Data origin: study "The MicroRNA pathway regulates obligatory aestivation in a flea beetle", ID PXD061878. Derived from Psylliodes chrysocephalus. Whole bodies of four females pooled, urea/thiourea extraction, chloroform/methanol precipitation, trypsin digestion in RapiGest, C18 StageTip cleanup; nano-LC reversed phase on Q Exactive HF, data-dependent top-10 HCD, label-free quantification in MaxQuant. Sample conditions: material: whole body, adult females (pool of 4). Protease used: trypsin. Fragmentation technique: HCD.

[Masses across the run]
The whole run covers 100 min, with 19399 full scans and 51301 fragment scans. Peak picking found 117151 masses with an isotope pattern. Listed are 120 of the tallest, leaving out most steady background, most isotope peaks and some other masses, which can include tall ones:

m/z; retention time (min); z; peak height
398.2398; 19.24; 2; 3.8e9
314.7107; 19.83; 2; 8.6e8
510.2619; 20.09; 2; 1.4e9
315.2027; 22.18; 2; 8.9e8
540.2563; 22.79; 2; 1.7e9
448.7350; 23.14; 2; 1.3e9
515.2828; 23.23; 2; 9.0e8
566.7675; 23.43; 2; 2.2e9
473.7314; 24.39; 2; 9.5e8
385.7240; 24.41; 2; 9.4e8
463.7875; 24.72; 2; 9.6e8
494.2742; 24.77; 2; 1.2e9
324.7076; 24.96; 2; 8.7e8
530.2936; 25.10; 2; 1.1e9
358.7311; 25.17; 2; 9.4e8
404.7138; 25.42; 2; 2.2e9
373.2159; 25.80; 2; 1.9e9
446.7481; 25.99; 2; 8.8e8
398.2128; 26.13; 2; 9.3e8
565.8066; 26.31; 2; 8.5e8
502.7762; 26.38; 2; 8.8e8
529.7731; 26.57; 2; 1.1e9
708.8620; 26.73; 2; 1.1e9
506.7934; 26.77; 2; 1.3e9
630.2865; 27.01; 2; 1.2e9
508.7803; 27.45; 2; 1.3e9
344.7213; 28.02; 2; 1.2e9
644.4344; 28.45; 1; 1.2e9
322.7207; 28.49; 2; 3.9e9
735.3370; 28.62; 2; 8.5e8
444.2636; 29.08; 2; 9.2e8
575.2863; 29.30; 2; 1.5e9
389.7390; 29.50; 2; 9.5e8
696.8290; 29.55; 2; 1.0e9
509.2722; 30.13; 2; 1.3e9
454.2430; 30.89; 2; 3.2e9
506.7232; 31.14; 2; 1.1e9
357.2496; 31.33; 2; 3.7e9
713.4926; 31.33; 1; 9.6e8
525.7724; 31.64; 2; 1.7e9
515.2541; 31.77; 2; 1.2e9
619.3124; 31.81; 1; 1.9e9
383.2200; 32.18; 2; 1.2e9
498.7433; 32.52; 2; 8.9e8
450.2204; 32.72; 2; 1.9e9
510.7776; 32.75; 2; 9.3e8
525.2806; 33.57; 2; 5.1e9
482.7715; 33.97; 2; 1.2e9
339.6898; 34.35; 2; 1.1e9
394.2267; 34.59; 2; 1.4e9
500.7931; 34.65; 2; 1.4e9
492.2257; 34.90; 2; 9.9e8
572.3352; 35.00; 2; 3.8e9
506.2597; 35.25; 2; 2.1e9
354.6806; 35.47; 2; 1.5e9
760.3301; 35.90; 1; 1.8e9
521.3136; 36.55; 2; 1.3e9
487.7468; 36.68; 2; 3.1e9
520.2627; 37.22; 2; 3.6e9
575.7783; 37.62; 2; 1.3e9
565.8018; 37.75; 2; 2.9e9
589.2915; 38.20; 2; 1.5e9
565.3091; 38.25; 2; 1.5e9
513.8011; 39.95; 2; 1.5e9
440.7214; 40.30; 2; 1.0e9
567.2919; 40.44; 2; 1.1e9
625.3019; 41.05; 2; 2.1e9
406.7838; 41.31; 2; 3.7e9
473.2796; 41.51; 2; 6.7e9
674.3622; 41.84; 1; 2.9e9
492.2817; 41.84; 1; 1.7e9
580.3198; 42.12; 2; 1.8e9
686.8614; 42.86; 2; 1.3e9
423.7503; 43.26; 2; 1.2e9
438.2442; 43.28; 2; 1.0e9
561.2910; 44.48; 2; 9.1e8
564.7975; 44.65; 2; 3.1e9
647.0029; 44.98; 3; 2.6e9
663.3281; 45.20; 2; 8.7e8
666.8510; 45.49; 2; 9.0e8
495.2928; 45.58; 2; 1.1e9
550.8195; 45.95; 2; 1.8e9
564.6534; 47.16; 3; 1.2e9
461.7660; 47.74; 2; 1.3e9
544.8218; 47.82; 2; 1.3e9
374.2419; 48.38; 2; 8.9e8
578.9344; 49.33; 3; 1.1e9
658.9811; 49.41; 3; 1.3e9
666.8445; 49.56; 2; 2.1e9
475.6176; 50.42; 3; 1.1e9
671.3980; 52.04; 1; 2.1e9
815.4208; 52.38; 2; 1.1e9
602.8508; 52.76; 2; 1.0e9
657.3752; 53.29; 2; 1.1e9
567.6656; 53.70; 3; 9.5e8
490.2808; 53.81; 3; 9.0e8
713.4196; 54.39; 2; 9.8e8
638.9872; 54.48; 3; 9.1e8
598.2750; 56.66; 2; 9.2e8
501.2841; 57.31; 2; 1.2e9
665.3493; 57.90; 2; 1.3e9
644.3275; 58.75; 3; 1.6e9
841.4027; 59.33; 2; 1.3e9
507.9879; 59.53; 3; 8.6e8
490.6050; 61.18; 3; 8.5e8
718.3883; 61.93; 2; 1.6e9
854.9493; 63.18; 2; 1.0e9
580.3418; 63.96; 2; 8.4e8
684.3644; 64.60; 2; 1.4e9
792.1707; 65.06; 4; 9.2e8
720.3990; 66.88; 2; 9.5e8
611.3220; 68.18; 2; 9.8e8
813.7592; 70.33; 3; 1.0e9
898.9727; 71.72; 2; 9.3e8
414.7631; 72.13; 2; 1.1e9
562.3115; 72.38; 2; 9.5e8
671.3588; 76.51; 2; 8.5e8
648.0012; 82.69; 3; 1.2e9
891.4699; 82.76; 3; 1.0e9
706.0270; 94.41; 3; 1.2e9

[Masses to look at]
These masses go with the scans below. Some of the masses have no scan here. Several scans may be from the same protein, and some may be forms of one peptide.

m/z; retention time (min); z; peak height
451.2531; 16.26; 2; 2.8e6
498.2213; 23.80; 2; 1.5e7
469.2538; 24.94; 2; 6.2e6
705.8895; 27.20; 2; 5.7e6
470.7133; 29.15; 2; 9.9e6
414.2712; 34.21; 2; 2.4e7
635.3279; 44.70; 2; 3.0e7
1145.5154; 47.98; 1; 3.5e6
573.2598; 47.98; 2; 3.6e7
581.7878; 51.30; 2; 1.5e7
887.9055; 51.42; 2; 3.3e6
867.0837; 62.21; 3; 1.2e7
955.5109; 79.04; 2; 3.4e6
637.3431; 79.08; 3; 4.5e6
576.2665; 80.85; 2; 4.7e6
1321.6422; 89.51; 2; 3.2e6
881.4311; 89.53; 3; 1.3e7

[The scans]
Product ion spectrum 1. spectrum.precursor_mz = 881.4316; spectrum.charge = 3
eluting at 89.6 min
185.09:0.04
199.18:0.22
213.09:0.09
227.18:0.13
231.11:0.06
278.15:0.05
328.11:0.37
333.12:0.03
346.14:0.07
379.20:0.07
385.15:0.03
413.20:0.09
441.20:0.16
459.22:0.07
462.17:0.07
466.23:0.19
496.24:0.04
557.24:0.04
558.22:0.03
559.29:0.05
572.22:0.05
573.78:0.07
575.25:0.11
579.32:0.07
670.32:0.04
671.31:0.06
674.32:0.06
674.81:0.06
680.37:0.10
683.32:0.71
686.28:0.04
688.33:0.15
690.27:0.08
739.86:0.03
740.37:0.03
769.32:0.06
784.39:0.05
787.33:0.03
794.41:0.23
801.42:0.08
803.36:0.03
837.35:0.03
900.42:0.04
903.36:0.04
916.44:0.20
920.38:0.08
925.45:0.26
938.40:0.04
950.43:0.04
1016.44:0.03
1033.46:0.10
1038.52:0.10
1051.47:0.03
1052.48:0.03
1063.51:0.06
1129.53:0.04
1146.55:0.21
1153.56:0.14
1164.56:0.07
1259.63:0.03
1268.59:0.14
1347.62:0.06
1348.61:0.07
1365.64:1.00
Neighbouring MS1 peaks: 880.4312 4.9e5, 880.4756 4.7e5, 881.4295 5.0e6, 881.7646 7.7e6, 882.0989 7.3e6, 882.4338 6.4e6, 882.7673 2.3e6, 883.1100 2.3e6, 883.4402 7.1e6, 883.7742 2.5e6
Match: IISNMELDFTIPDDLMNTLSTMK [very strong]
Protein: NADP-dependent oxidoreductase domain-containing protein (PSYICH_LOCUS8963, A0A9P0GAC3)
Assignments: 278.15 (y2), 379.20 (y3), 466.23 (y4), 579.32 (y5), 680.37 (y6), 794.41 (y7), 925.45 (y8), 1038.52 (y9), 1153.56 (y10), 1268.59 (y11), 1365.64 (y12), 683.32 (y12^2), 739.86 (y13^2), 227.18 (b2), 559.29 (b5), 688.33 (b6), 801.42 (b7), 916.44 (b8), 1063.51 (b9), 1164.56 (b10), 1347.62 (y12-H2O), 1348.61 (y12-NH3), 674.32 (y12-H2O^2), 674.81 (y12-NH3^2), 670.32 (b6-H2O), 671.31 (b6-NH3), 784.39 (b7-NH3), 1146.55 (b10-H2O), 1259.63 (b11-H2O), 199.18 (a2), 185.09 (internal PD-CO), 213.09 (internal PD), 328.11 (internal PDD), 333.12 (internal SNM), 441.20 (internal IPDD), 462.17 (internal SNME), 740.37 (y13^2+i)

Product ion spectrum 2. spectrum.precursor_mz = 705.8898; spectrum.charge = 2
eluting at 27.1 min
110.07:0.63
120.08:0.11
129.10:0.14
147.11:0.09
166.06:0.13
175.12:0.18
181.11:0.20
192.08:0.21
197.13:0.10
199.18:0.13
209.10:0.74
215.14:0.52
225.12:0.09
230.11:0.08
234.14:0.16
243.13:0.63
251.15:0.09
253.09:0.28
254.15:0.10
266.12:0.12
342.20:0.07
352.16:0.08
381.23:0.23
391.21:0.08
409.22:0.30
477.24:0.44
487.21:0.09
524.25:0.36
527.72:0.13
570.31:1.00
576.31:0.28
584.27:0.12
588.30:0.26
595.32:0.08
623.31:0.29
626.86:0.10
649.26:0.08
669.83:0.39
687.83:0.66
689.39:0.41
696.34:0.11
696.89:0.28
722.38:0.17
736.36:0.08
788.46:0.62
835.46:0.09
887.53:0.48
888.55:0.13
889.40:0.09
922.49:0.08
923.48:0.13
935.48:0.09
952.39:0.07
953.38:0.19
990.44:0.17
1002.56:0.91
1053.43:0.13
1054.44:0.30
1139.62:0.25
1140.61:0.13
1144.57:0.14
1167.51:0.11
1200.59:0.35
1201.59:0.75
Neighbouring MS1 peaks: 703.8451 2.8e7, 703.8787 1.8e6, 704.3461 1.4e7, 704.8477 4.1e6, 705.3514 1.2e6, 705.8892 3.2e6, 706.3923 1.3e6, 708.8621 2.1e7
Match: GTIHDVVLVGGSTR [very strong]
Protein: Heat shock protein 70 (PSYICH_LOCUS4921, A0A9P0GBN2)
Assignments: 175.12 (y1), 477.24 (y5), 576.31 (y6), 689.39 (y7), 788.46 (y8), 887.53 (y9), 1002.56 (y10), 1139.62 (y11), 570.31 (y11^2), 626.86 (y12^2), 409.22 (b4), 524.25 (b5), 623.31 (b6), 722.38 (b7), 835.46 (b8), 254.15 (b3-H2O), 391.21 (b4-H2O), 381.23 (a4), 595.32 (a6), 696.89 (parent-H2O^2), 197.13 (internal TI-H2O), 215.14 (internal TI), 251.15 (internal IH), 253.09 (internal HD), 352.16 (internal HDV), 110.07 (H immonium)

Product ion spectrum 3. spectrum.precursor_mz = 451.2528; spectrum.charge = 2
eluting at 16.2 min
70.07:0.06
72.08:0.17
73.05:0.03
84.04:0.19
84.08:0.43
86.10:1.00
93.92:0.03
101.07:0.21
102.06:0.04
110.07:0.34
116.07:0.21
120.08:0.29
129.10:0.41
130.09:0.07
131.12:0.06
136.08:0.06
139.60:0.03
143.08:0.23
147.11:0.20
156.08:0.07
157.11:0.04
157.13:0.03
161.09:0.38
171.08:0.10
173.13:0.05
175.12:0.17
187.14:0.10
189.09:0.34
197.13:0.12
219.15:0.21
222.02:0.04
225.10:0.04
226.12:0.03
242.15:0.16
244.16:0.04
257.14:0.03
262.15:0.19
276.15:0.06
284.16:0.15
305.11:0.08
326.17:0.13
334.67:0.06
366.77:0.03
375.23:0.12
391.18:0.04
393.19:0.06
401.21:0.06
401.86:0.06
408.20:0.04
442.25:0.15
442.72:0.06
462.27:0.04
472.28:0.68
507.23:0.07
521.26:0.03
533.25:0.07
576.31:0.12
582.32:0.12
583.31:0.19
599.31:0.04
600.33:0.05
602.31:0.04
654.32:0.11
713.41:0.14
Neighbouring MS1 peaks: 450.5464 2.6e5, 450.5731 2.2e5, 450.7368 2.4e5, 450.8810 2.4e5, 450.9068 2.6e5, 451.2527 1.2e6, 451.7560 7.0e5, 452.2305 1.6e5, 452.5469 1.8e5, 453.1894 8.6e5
Match: STLQPVEK [very strong]
Protein: Heat shock protein 70 (PSYICH_LOCUS4921, A0A9P0GBN2)
Assignments: 147.11 (y1), 276.15 (y2), 375.23 (y3), 472.28 (y4), 600.33 (y5), 713.41 (y6), 189.09 (b2), 129.10 (y1-H2O), 130.09 (y1-NH3), 582.32 (y5-H2O), 583.31 (y5-NH3), 171.08 (b2-H2O), 284.16 (b3-H2O), 161.09 (a2), 442.25 (parent-H2O^2), 197.13 (internal PV), 226.12 (internal QP), 242.15 (internal LQ), 326.17 (internal PVE), 70.07 (P immonium), 72.08 (V immonium), 84.04 (E-H2O immonium), 84.08 (K-NH3 immonium), 86.10 (L/I immonium), 101.07 (Q immonium), 102.06 (E immonium)

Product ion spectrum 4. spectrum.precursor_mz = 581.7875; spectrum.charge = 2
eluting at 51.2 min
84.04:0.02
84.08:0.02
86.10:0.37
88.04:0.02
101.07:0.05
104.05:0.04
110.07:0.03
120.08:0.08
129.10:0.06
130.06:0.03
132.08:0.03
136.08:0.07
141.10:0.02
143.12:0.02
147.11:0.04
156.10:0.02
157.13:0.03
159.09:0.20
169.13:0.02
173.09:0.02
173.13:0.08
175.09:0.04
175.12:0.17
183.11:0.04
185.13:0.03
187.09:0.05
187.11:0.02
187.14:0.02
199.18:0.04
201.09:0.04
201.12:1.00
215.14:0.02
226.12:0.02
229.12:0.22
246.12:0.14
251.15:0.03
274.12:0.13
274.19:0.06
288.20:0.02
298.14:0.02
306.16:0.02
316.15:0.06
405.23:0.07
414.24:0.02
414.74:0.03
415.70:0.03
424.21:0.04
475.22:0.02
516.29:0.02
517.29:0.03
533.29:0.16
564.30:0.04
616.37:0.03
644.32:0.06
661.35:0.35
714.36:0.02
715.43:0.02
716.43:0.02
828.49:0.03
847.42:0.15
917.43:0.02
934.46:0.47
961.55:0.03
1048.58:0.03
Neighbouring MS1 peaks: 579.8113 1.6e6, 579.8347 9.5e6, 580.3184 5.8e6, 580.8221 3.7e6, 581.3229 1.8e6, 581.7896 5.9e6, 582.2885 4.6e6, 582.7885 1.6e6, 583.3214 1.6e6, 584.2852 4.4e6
Match: DISWQQMVR [very strong]
Protein: NADP-dependent oxidoreductase domain-containing protein (PSYICH_LOCUS8963, A0A9P0GAC3)
Assignments: 175.12 (y1), 274.19 (y2), 405.23 (y3), 533.29 (y4), 661.35 (y5), 847.42 (y6), 424.21 (y6^2), 934.46 (y7), 229.12 (b2), 316.15 (b3), 644.32 (y5-NH3), 415.70 (y6-NH3^2), 917.43 (y7-NH3), 298.14 (b3-H2O), 88.04 (a1), 201.12 (a2), 246.12 (internal SW-CO), 274.12 (internal SW), 84.04 (Q-NH3 immonium), 86.10 (L/I immonium), 101.07 (Q immonium), 104.05 (M immonium), 159.09 (W immonium)

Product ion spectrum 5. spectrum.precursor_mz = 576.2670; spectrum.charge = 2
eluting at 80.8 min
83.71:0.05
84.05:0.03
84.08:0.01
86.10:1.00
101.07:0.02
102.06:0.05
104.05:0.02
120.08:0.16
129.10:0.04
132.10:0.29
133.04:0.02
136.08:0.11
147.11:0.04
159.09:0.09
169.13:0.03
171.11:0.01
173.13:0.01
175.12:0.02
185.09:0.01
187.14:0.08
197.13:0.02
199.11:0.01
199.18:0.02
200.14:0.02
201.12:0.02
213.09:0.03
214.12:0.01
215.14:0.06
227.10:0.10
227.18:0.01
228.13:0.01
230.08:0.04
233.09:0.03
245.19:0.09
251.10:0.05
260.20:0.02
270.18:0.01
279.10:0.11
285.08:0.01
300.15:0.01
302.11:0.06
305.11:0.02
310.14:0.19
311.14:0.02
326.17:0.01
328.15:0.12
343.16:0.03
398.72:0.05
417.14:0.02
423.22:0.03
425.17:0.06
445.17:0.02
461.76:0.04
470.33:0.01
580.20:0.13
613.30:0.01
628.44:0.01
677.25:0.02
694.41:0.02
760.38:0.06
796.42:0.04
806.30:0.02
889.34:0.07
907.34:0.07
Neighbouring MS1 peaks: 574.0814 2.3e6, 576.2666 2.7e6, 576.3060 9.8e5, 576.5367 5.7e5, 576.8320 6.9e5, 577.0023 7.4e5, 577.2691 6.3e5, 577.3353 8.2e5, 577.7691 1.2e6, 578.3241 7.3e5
Match: YDWDPETIL [very strong]
Protein: NADP-dependent oxidoreductase domain-containing protein (PSYICH_LOCUS8963, A0A9P0GAC3)
Assignments: 132.10 (y1), 245.19 (y2), 279.10 (b2), 580.20 (b4), 677.25 (b5), 806.30 (b6), 907.34 (b7), 227.18 (y2-H2O), 889.34 (b7-H2O), 251.10 (a2), 185.09 (internal DP-CO), 187.14 (internal TI-CO), 197.13 (internal TI-H2O), 199.11 (internal PE-CO), 213.09 (internal DP), 215.14 (internal TI), 227.10 (internal PE), 302.11 (internal DW), 310.14 (internal PET-H2O), 328.15 (internal PET), 417.14 (internal DWD), 84.05 (E-H2O immonium), 86.10 (L/I immonium), 102.06 (E immonium), 136.08 (Y immonium), 159.09 (W immonium)

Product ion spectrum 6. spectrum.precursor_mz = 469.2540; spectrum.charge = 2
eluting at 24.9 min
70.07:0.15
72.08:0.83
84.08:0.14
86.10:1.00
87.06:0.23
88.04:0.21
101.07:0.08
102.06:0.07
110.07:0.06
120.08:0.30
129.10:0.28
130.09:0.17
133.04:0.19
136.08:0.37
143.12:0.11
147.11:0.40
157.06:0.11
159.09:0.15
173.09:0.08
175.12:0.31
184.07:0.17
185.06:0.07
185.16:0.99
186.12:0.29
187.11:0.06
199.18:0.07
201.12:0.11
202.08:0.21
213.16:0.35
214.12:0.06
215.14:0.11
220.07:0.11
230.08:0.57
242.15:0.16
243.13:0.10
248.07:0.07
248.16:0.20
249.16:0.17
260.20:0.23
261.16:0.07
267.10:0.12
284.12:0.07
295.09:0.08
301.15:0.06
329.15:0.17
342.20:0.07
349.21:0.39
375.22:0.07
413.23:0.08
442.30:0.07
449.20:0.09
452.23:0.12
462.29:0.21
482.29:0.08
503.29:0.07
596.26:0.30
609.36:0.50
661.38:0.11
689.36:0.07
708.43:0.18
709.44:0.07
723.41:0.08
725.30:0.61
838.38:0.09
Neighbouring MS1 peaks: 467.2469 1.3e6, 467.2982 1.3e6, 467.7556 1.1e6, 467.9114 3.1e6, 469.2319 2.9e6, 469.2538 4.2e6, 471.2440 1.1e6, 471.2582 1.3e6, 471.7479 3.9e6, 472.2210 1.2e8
Match: NDVFITTK [very strong]
Protein: NADP-dependent oxidoreductase domain-containing protein (PSYICH_LOCUS8963, A0A9P0GAC3)
Assignments: 147.11 (y1), 248.16 (y2), 349.21 (y3), 462.29 (y4), 609.36 (y5), 708.43 (y6), 230.08 (b2), 329.15 (b3), 129.10 (y1-H2O), 130.09 (y1-NH3), 87.06 (a1), 202.08 (a2), 301.15 (a3), 215.14 (internal IT), 261.16 (internal FI), 72.08 (V immonium), 84.08 (K-NH3 immonium), 86.10 (L/I immonium), 88.04 (D immonium), 120.08 (F immonium)

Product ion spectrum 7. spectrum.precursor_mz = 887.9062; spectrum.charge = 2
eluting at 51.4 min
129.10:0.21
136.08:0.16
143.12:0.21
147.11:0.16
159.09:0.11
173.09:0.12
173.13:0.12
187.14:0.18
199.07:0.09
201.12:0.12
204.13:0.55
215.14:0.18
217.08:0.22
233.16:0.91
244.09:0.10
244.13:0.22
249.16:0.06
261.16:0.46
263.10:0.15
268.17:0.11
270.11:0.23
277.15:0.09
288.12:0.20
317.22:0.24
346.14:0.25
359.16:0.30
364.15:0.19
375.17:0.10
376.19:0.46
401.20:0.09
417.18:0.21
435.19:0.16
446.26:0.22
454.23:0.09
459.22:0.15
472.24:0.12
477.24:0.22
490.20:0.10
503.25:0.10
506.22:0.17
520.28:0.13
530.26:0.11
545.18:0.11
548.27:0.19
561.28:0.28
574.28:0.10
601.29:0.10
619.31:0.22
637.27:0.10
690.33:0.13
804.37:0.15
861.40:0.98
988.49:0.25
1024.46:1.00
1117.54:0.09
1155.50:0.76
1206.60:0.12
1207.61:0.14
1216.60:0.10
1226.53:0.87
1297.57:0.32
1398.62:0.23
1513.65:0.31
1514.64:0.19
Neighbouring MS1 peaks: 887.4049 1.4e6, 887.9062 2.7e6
Match: LFDTAAMYGNEDEIGK via the M+1 peak [very strong]
Protein: NADP-dependent oxidoreductase domain-containing protein (PSYICH_LOCUS8963, A0A9P0GAC3)
Assignments: 147.11 (y1), 204.13 (y2), 317.22 (y3), 446.26 (y4), 561.28 (y5), 690.33 (y6), 804.37 (y7), 861.40 (y8), 1024.46 (y9), 1155.50 (y10), 1226.53 (y11), 1297.57 (y12), 1398.62 (y13), 1513.65 (y14), 261.16 (b2), 376.19 (b3), 477.24 (b4), 548.27 (b5), 619.31 (b6), 129.10 (y1-H2O), 459.22 (b4-H2O), 530.26 (b5-H2O), 601.29 (b6-H2O), 233.16 (a2), 520.28 (a5), 173.09 (internal TA), 199.07 (internal DT-H2O), 217.08 (internal DT), 244.09 (internal NE), 244.13 (internal TAA), 263.10 (internal FD), 270.11 (internal DTA-H2O), 288.12 (internal DTA), 346.14 (internal FDT-H2O), 359.16 (internal DTAA), 364.15 (internal FDT), 375.17 (internal TAAM), 435.19 (internal FDTA), 136.08 (Y immonium)

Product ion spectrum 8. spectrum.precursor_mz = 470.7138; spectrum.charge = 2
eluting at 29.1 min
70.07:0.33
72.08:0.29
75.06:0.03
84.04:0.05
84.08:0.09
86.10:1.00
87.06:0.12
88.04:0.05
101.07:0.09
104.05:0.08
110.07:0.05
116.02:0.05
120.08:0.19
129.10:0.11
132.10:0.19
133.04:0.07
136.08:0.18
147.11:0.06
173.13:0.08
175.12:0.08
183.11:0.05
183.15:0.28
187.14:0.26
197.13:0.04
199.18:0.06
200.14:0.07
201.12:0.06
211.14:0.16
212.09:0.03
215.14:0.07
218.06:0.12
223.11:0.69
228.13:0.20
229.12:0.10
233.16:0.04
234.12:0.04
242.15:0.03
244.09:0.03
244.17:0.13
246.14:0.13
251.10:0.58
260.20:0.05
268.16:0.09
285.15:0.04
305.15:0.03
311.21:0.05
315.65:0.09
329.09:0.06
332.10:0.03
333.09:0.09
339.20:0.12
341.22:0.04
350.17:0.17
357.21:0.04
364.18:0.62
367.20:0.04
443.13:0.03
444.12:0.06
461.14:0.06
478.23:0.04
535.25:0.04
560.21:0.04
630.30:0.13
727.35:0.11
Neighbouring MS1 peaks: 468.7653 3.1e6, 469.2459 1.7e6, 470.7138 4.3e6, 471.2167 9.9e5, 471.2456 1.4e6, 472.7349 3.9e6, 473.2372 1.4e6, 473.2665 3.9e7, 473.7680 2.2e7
Match: SYVQGC[Carbamidomethyl]NL [very strong]
Protein: lysozyme (PSYICH_LOCUS2571, A0A9P0CCG6)
Assignments: 132.10 (y1), 246.14 (y2), 251.10 (b2), 350.17 (b3), 478.23 (b4), 535.25 (b5), 228.13 (y2-H2O), 229.12 (y2-NH3), 223.11 (a2), 218.06 (internal GC[Carbamidomethyl]), 285.15 (internal VQG), 332.10 (internal GC[Carbamidomethyl]N), 72.08 (V immonium), 84.04 (Q-NH3 immonium), 86.10 (L/I immonium), 87.06 (N immonium), 101.07 (Q immonium), 133.04 (C(cam) immonium), 136.08 (Y immonium)

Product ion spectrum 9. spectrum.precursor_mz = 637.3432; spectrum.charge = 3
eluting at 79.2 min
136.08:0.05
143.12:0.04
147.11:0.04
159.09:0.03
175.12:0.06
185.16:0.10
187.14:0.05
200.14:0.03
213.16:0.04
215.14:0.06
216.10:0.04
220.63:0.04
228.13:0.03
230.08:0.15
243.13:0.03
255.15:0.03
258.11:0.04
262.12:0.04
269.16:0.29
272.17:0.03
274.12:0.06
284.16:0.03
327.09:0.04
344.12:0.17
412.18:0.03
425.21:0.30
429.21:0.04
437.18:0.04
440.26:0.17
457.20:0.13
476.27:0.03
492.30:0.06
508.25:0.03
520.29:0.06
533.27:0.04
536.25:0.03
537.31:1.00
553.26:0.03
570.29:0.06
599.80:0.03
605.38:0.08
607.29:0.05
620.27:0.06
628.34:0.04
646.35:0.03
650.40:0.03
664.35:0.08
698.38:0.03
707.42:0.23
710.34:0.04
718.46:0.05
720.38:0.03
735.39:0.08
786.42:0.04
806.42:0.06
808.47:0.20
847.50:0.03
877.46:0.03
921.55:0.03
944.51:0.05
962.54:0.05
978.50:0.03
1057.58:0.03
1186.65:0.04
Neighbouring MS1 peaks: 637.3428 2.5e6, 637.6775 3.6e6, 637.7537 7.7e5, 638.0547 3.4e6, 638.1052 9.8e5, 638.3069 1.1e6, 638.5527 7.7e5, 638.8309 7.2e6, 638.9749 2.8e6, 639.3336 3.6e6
Match: DNNLLGTFNLTGIPPAPR [very strong]
Protein: Heat shock protein 70 (PSYICH_LOCUS4921, A0A9P0GBN2)
Assignments: 175.12 (y1), 440.26 (y4), 220.63 (y4^2), 537.31 (y5), 269.16 (y5^2), 650.40 (y6), 707.42 (y7), 808.47 (y8), 921.55 (y9), 230.08 (b2), 344.12 (b3), 457.20 (b4), 570.29 (b5), 255.15 (y2-NH3), 520.29 (y5-NH3), 327.09 (b3-NH3), 553.26 (b5-NH3), 710.34 (b7-H2O), 429.21 (a4), 187.14 (internal LT-CO), 200.14 (internal NL-CO), 215.14 (internal LT), 228.13 (internal NL), 262.12 (internal FN)

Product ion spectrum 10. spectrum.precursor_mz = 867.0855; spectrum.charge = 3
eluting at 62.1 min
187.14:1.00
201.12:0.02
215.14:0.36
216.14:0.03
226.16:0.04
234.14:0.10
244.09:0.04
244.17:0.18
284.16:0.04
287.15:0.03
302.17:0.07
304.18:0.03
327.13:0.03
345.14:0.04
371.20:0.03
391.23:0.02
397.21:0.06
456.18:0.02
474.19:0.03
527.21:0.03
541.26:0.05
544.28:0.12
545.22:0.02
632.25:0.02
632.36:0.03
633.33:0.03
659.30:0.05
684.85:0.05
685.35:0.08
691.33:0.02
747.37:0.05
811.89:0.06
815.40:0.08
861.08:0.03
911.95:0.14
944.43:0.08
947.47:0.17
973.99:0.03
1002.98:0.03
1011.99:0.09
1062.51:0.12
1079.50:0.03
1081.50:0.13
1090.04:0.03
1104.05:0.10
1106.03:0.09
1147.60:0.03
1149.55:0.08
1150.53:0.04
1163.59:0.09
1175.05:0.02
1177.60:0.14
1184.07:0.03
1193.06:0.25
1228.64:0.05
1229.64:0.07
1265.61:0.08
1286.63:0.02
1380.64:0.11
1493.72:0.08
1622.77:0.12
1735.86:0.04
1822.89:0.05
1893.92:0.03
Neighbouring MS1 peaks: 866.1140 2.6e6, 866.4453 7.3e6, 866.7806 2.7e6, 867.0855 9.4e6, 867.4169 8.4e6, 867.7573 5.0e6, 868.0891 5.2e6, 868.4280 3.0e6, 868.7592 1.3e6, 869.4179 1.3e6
Match: TLSSSTEASIEIDALHEGVDFYSK [very strong]
Protein: Heat shock protein 70 (PSYICH_LOCUS4921, A0A9P0GBN2)
Assignments: 234.14 (y2), 397.21 (y3), 544.28 (y4), 659.30 (y5), 815.40 (y7), 944.43 (y8), 1081.50 (y9), 541.26 (y9^2), 1265.61 (y11), 1380.64 (y12), 1493.72 (y13), 747.37 (y13^2), 1622.77 (y14), 811.89 (y14^2), 1735.86 (y15), 1822.89 (y16), 911.95 (y16^2), 1893.92 (y17), 947.47 (y17^2), 1011.99 (y18^2), 1062.51 (y19^2), 1106.03 (y20^2), 1149.55 (y21^2), 1193.06 (y22^2), 215.14 (b2), 302.17 (b3), 1002.98 (y18-H2O^2), 284.16 (b3-H2O), 187.14 (a2), 861.08 (parent-H2O^3), 201.12 (internal LS)

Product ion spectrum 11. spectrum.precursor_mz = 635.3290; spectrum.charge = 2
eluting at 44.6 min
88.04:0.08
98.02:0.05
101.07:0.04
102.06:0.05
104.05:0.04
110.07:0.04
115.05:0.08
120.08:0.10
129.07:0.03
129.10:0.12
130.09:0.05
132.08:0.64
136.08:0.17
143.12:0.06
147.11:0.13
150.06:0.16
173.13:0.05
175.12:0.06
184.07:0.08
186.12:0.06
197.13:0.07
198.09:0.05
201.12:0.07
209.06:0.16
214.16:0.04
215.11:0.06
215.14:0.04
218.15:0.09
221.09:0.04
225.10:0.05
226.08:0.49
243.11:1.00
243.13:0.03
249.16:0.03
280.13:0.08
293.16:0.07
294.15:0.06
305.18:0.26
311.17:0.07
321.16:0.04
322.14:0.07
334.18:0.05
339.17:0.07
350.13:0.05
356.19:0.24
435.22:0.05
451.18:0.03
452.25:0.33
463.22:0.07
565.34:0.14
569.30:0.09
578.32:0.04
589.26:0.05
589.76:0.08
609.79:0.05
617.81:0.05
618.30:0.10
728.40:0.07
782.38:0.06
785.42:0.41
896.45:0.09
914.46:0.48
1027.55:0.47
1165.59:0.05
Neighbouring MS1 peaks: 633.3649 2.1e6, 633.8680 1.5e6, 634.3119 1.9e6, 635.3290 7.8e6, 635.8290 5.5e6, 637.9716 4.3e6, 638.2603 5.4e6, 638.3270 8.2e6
Match: NQLEGYIFSAK [very strong]
Protein: Heat shock protein 70 (PSYICH_LOCUS4921, A0A9P0GBN2)
Assignments: 147.11 (y1), 218.15 (y2), 305.18 (y3), 452.25 (y4), 565.34 (y5), 728.40 (y6), 785.42 (y7), 914.46 (y8), 1027.55 (y9), 243.11 (b2), 356.19 (b3), 129.10 (y1-H2O), 130.09 (y1-NH3), 201.12 (y2-NH3), 435.22 (y4-NH3), 896.45 (y8-H2O), 569.30 (y10-H2O^2), 225.10 (b2-H2O), 226.08 (b2-NH3), 339.17 (b3-NH3), 215.11 (a2), 215.14 (internal LE-CO), 221.09 (internal GY), 243.13 (internal LE), 334.18 (internal GYI), 350.13 (internal EGY), 463.22 (internal LEGY), 101.07 (Q immonium), 102.06 (E immonium), 120.08 (F immonium), 136.08 (Y immonium)

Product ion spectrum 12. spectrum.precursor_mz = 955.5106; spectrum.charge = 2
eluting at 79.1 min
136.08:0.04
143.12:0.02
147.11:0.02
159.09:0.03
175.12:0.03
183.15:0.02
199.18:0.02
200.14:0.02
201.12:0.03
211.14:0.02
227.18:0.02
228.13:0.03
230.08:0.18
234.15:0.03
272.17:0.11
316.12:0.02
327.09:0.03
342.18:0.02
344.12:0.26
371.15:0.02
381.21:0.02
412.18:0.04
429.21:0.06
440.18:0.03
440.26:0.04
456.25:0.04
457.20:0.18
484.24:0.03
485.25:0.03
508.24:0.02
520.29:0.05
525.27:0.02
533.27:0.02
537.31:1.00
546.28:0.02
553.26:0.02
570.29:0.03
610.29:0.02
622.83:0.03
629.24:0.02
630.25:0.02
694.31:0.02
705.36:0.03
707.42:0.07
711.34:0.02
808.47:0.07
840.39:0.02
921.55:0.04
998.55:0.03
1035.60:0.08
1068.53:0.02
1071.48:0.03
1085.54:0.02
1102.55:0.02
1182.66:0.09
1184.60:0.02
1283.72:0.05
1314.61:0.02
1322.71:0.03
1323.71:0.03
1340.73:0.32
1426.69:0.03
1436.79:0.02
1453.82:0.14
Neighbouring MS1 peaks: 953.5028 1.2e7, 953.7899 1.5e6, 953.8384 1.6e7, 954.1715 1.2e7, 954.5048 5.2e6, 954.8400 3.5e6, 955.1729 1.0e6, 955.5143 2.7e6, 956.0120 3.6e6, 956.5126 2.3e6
The same neutral mass as scan 9, in a different charge state and at about the same time. Recurring here: scan 9's b4, b5, y1, y4, y5, y7, y8 and y9.
Match: DNNLLGTFNLTGIPPAPR [very strong]
Protein: Heat shock protein 70 (PSYICH_LOCUS4921, A0A9P0GBN2)
Assignments: 175.12 (y1), 272.17 (y2), 440.26 (y4), 537.31 (y5), 707.42 (y7), 808.47 (y8), 921.55 (y9), 1035.60 (y10), 1182.66 (y11), 1283.72 (y12), 1340.73 (y13), 1453.82 (y14), 230.08 (b2), 344.12 (b3), 457.20 (b4), 570.29 (b5), 1102.55 (b10), 520.29 (y5-NH3), 1322.71 (y13-H2O), 1323.71 (y13-NH3), 1436.79 (y14-NH3), 327.09 (b3-NH3), 440.18 (b4-NH3), 553.26 (b5-NH3), 610.29 (b6-NH3), 711.34 (b7-NH3), 1085.54 (b10-NH3), 316.12 (a3), 429.21 (a4), 183.15 (internal IP-CO), 199.18 (internal LL-CO), 200.14 (internal NL-CO), 211.14 (internal IP), 227.18 (internal LL), 228.13 (internal NL), 342.18 (internal NNL)

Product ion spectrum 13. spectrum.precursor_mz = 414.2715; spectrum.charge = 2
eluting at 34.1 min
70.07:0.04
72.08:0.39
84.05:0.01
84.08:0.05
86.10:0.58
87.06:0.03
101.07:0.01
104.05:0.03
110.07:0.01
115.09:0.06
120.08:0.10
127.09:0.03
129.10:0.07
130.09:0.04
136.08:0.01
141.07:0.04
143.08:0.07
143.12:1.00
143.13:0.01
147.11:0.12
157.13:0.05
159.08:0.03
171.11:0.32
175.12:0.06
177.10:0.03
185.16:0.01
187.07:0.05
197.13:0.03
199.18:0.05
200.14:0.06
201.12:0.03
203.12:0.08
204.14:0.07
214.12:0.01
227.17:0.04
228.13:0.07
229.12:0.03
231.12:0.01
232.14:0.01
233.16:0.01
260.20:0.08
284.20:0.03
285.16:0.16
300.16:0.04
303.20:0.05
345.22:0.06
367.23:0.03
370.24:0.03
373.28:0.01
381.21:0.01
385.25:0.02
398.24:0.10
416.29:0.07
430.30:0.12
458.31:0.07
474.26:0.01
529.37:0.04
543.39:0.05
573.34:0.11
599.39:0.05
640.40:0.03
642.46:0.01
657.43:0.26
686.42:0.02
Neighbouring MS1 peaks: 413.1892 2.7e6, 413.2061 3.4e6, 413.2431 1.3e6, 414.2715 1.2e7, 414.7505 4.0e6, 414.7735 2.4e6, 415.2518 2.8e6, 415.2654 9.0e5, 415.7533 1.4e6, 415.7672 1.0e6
Match: AVNLGLIK [very strong]
Protein: NADP-dependent oxidoreductase domain-containing protein (PSYICH_LOCUS8963, A0A9P0GAC3)
Assignments: 147.11 (y1), 260.20 (y2), 373.28 (y3), 430.30 (y4), 543.39 (y5), 657.43 (y6), 171.11 (b2), 285.16 (b3), 398.24 (b4), 129.10 (y1-H2O), 130.09 (y1-NH3), 640.40 (y6-NH3), 370.24 (y7-NH3^2), 381.21 (b4-NH3), 143.12 (a2), 199.18 (internal LI-CO), 200.14 (internal NL-CO), 214.12 (internal VN), 227.17 (internal LI), 228.13 (internal NL), 284.20 (internal LGL), 72.08 (V immonium), 84.08 (K-NH3 immonium), 86.10 (L/I immonium), 87.06 (N immonium)

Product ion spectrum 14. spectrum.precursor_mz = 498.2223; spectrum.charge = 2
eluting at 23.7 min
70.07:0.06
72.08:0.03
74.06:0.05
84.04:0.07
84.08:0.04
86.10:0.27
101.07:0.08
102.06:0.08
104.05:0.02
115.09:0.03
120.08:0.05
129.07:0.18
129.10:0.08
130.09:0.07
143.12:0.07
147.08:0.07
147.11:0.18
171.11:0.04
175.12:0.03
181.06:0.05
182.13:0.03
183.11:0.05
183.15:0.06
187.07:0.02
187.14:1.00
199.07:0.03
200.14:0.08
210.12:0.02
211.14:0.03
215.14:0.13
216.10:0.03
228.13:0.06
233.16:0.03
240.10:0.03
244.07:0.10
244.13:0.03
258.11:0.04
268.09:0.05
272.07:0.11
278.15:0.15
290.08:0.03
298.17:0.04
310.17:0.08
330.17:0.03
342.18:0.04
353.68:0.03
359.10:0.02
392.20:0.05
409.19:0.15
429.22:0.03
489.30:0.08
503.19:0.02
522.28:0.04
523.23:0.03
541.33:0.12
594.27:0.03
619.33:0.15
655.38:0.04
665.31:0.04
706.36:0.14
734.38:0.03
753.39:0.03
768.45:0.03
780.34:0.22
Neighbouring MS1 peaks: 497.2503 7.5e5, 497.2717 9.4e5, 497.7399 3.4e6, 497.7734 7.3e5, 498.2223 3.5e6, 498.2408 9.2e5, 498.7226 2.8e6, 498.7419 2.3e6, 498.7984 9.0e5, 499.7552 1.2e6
Match: EC[Carbamidomethyl]SPIMMK [very strong]
Protein: Heat shock protein 70 (PSYICH_LOCUS4921, A0A9P0GBN2)
Assignments: 147.11 (y1), 278.15 (y2), 409.19 (y3), 522.28 (y4), 619.33 (y5), 310.17 (y5^2), 706.36 (y6), 353.68 (y6^2), 290.08 (b2), 129.10 (y1-H2O), 130.09 (y1-NH3), 272.07 (b2-H2O), 359.10 (b3-H2O), 102.06 (a1), 298.17 (internal SPI), 342.18 (internal PIM), 429.22 (internal SPIM), 70.07 (P immonium), 84.04 (E-H2O immonium), 84.08 (K-NH3 immonium), 86.10 (L/I immonium), 104.05 (M immonium)
Looks chimeric with: TIDAAMNMK/2 at m/z 497.74, with 215.14 (b2), 330.17 (b3), 392.20 (y3), 594.27 (y5), 665.31 (y6), 780.34 (y7)

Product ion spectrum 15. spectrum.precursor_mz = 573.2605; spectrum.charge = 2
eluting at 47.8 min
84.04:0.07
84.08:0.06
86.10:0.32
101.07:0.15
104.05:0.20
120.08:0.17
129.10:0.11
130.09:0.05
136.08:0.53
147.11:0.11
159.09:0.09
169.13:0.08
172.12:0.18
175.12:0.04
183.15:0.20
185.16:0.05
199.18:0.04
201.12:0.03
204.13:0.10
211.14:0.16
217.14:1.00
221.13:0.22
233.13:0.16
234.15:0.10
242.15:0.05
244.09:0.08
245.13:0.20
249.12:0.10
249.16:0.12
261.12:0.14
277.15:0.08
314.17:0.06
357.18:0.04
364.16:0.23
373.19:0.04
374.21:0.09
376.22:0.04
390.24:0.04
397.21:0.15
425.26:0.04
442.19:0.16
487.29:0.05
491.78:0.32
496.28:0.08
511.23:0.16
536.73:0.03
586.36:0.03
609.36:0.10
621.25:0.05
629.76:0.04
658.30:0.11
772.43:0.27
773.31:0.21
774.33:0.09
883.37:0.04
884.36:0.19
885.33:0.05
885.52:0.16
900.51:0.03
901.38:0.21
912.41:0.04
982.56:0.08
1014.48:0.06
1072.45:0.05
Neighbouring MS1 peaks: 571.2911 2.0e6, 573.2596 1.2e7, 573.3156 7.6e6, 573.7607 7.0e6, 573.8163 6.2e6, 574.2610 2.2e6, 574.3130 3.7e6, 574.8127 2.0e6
Match: MLQDFFC[Carbamidomethyl]GK [very strong]
Protein: Heat shock protein 70 (PSYICH_LOCUS4921, A0A9P0GBN2)
Assignments: 147.11 (y1), 204.13 (y2), 364.16 (y3), 511.23 (y4), 658.30 (y5), 901.38 (y7), 1014.48 (y8), 245.13 (b2), 373.19 (b3), 129.10 (y1-H2O), 130.09 (y1-NH3), 883.37 (y7-H2O), 884.36 (y7-NH3), 442.19 (y7-H2O^2), 217.14 (a2), 242.15 (internal LQ), 244.09 (internal QD), 357.18 (internal LQD), 84.04 (Q-NH3 immonium), 84.08 (K-NH3 immonium), 86.10 (L/I immonium), 101.07 (Q immonium), 104.05 (M immonium), 120.08 (F immonium)
Looks chimeric with: YPLYLVYSK/2 at m/z 573.32, with 234.15 (y2), 261.12 (b2), 374.21 (b3), 397.21 (y3), 496.28 (y4), 609.36 (y5), 772.43 (y6), 982.56 (y8)

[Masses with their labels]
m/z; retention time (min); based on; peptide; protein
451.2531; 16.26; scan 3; STLQPVEK; Heat shock protein 70 (A0A9P0GBN2)
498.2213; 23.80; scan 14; EC[Carbamidomethyl]SPIMMK; Heat shock protein 70 (A0A9P0GBN2)
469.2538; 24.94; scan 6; NDVFITTK; NADP-dependent oxidoreductase domain-containing protein (A0A9P0GAC3)
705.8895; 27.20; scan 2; GTIHDVVLVGGSTR; Heat shock protein 70 (A0A9P0GBN2)
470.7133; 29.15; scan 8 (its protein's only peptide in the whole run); SYVQGC[Carbamidomethyl]NL; lysozyme (A0A9P0CCG6) (rests on one peptide)
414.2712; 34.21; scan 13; AVNLGLIK; NADP-dependent oxidoreductase domain-containing protein (A0A9P0GAC3)
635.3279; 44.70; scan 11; NQLEGYIFSAK; Heat shock protein 70 (A0A9P0GBN2)
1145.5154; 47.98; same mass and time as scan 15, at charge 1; MLQDFFC[Carbamidomethyl]GK; Heat shock protein 70 (A0A9P0GBN2)
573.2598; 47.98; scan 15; MLQDFFC[Carbamidomethyl]GK; Heat shock protein 70 (A0A9P0GBN2)
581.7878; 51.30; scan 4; DISWQQMVR; NADP-dependent oxidoreductase domain-containing protein (A0A9P0GAC3)
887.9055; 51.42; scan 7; LFDTAAMYGNEDEIGK via the M+1 peak; NADP-dependent oxidoreductase domain-containing protein (A0A9P0GAC3)
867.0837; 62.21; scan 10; TLSSSTEASIEIDALHEGVDFYSK; Heat shock protein 70 (A0A9P0GBN2)
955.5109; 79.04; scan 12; DNNLLGTFNLTGIPPAPR; Heat shock protein 70 (A0A9P0GBN2)
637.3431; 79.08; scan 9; DNNLLGTFNLTGIPPAPR; Heat shock protein 70 (A0A9P0GBN2)
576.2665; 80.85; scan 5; YDWDPETIL; NADP-dependent oxidoreductase domain-containing protein (A0A9P0GAC3)
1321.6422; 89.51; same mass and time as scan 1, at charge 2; IISNMELDFTIPDDLMNTLSTMK; NADP-dependent oxidoreductase domain-containing protein (A0A9P0GAC3)
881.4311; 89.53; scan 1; IISNMELDFTIPDDLMNTLSTMK; NADP-dependent oxidoreductase domain-containing protein (A0A9P0GAC3)

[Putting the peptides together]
- Scans 1, 4, 5, 6, 7 and 13: 6 peptides of NADP-dependent oxidoreductase domain-containing protein (PSYICH_LOCUS8963, A0A9P0GAC3). These scans cover residues 46-61, 75-82, 133-149, 256-278 and 282-290 of its 290 residues.
- Scans 2, 3, 9, 10, 11, 12, 14 and 15: 7 peptides of Heat shock protein 70 (PSYICH_LOCUS4921, A0A9P0GBN2). These scans cover residues 274-297, 313-320, 330-343, 350-358, 453-470, 541-551 and 602-609 of its 633 residues.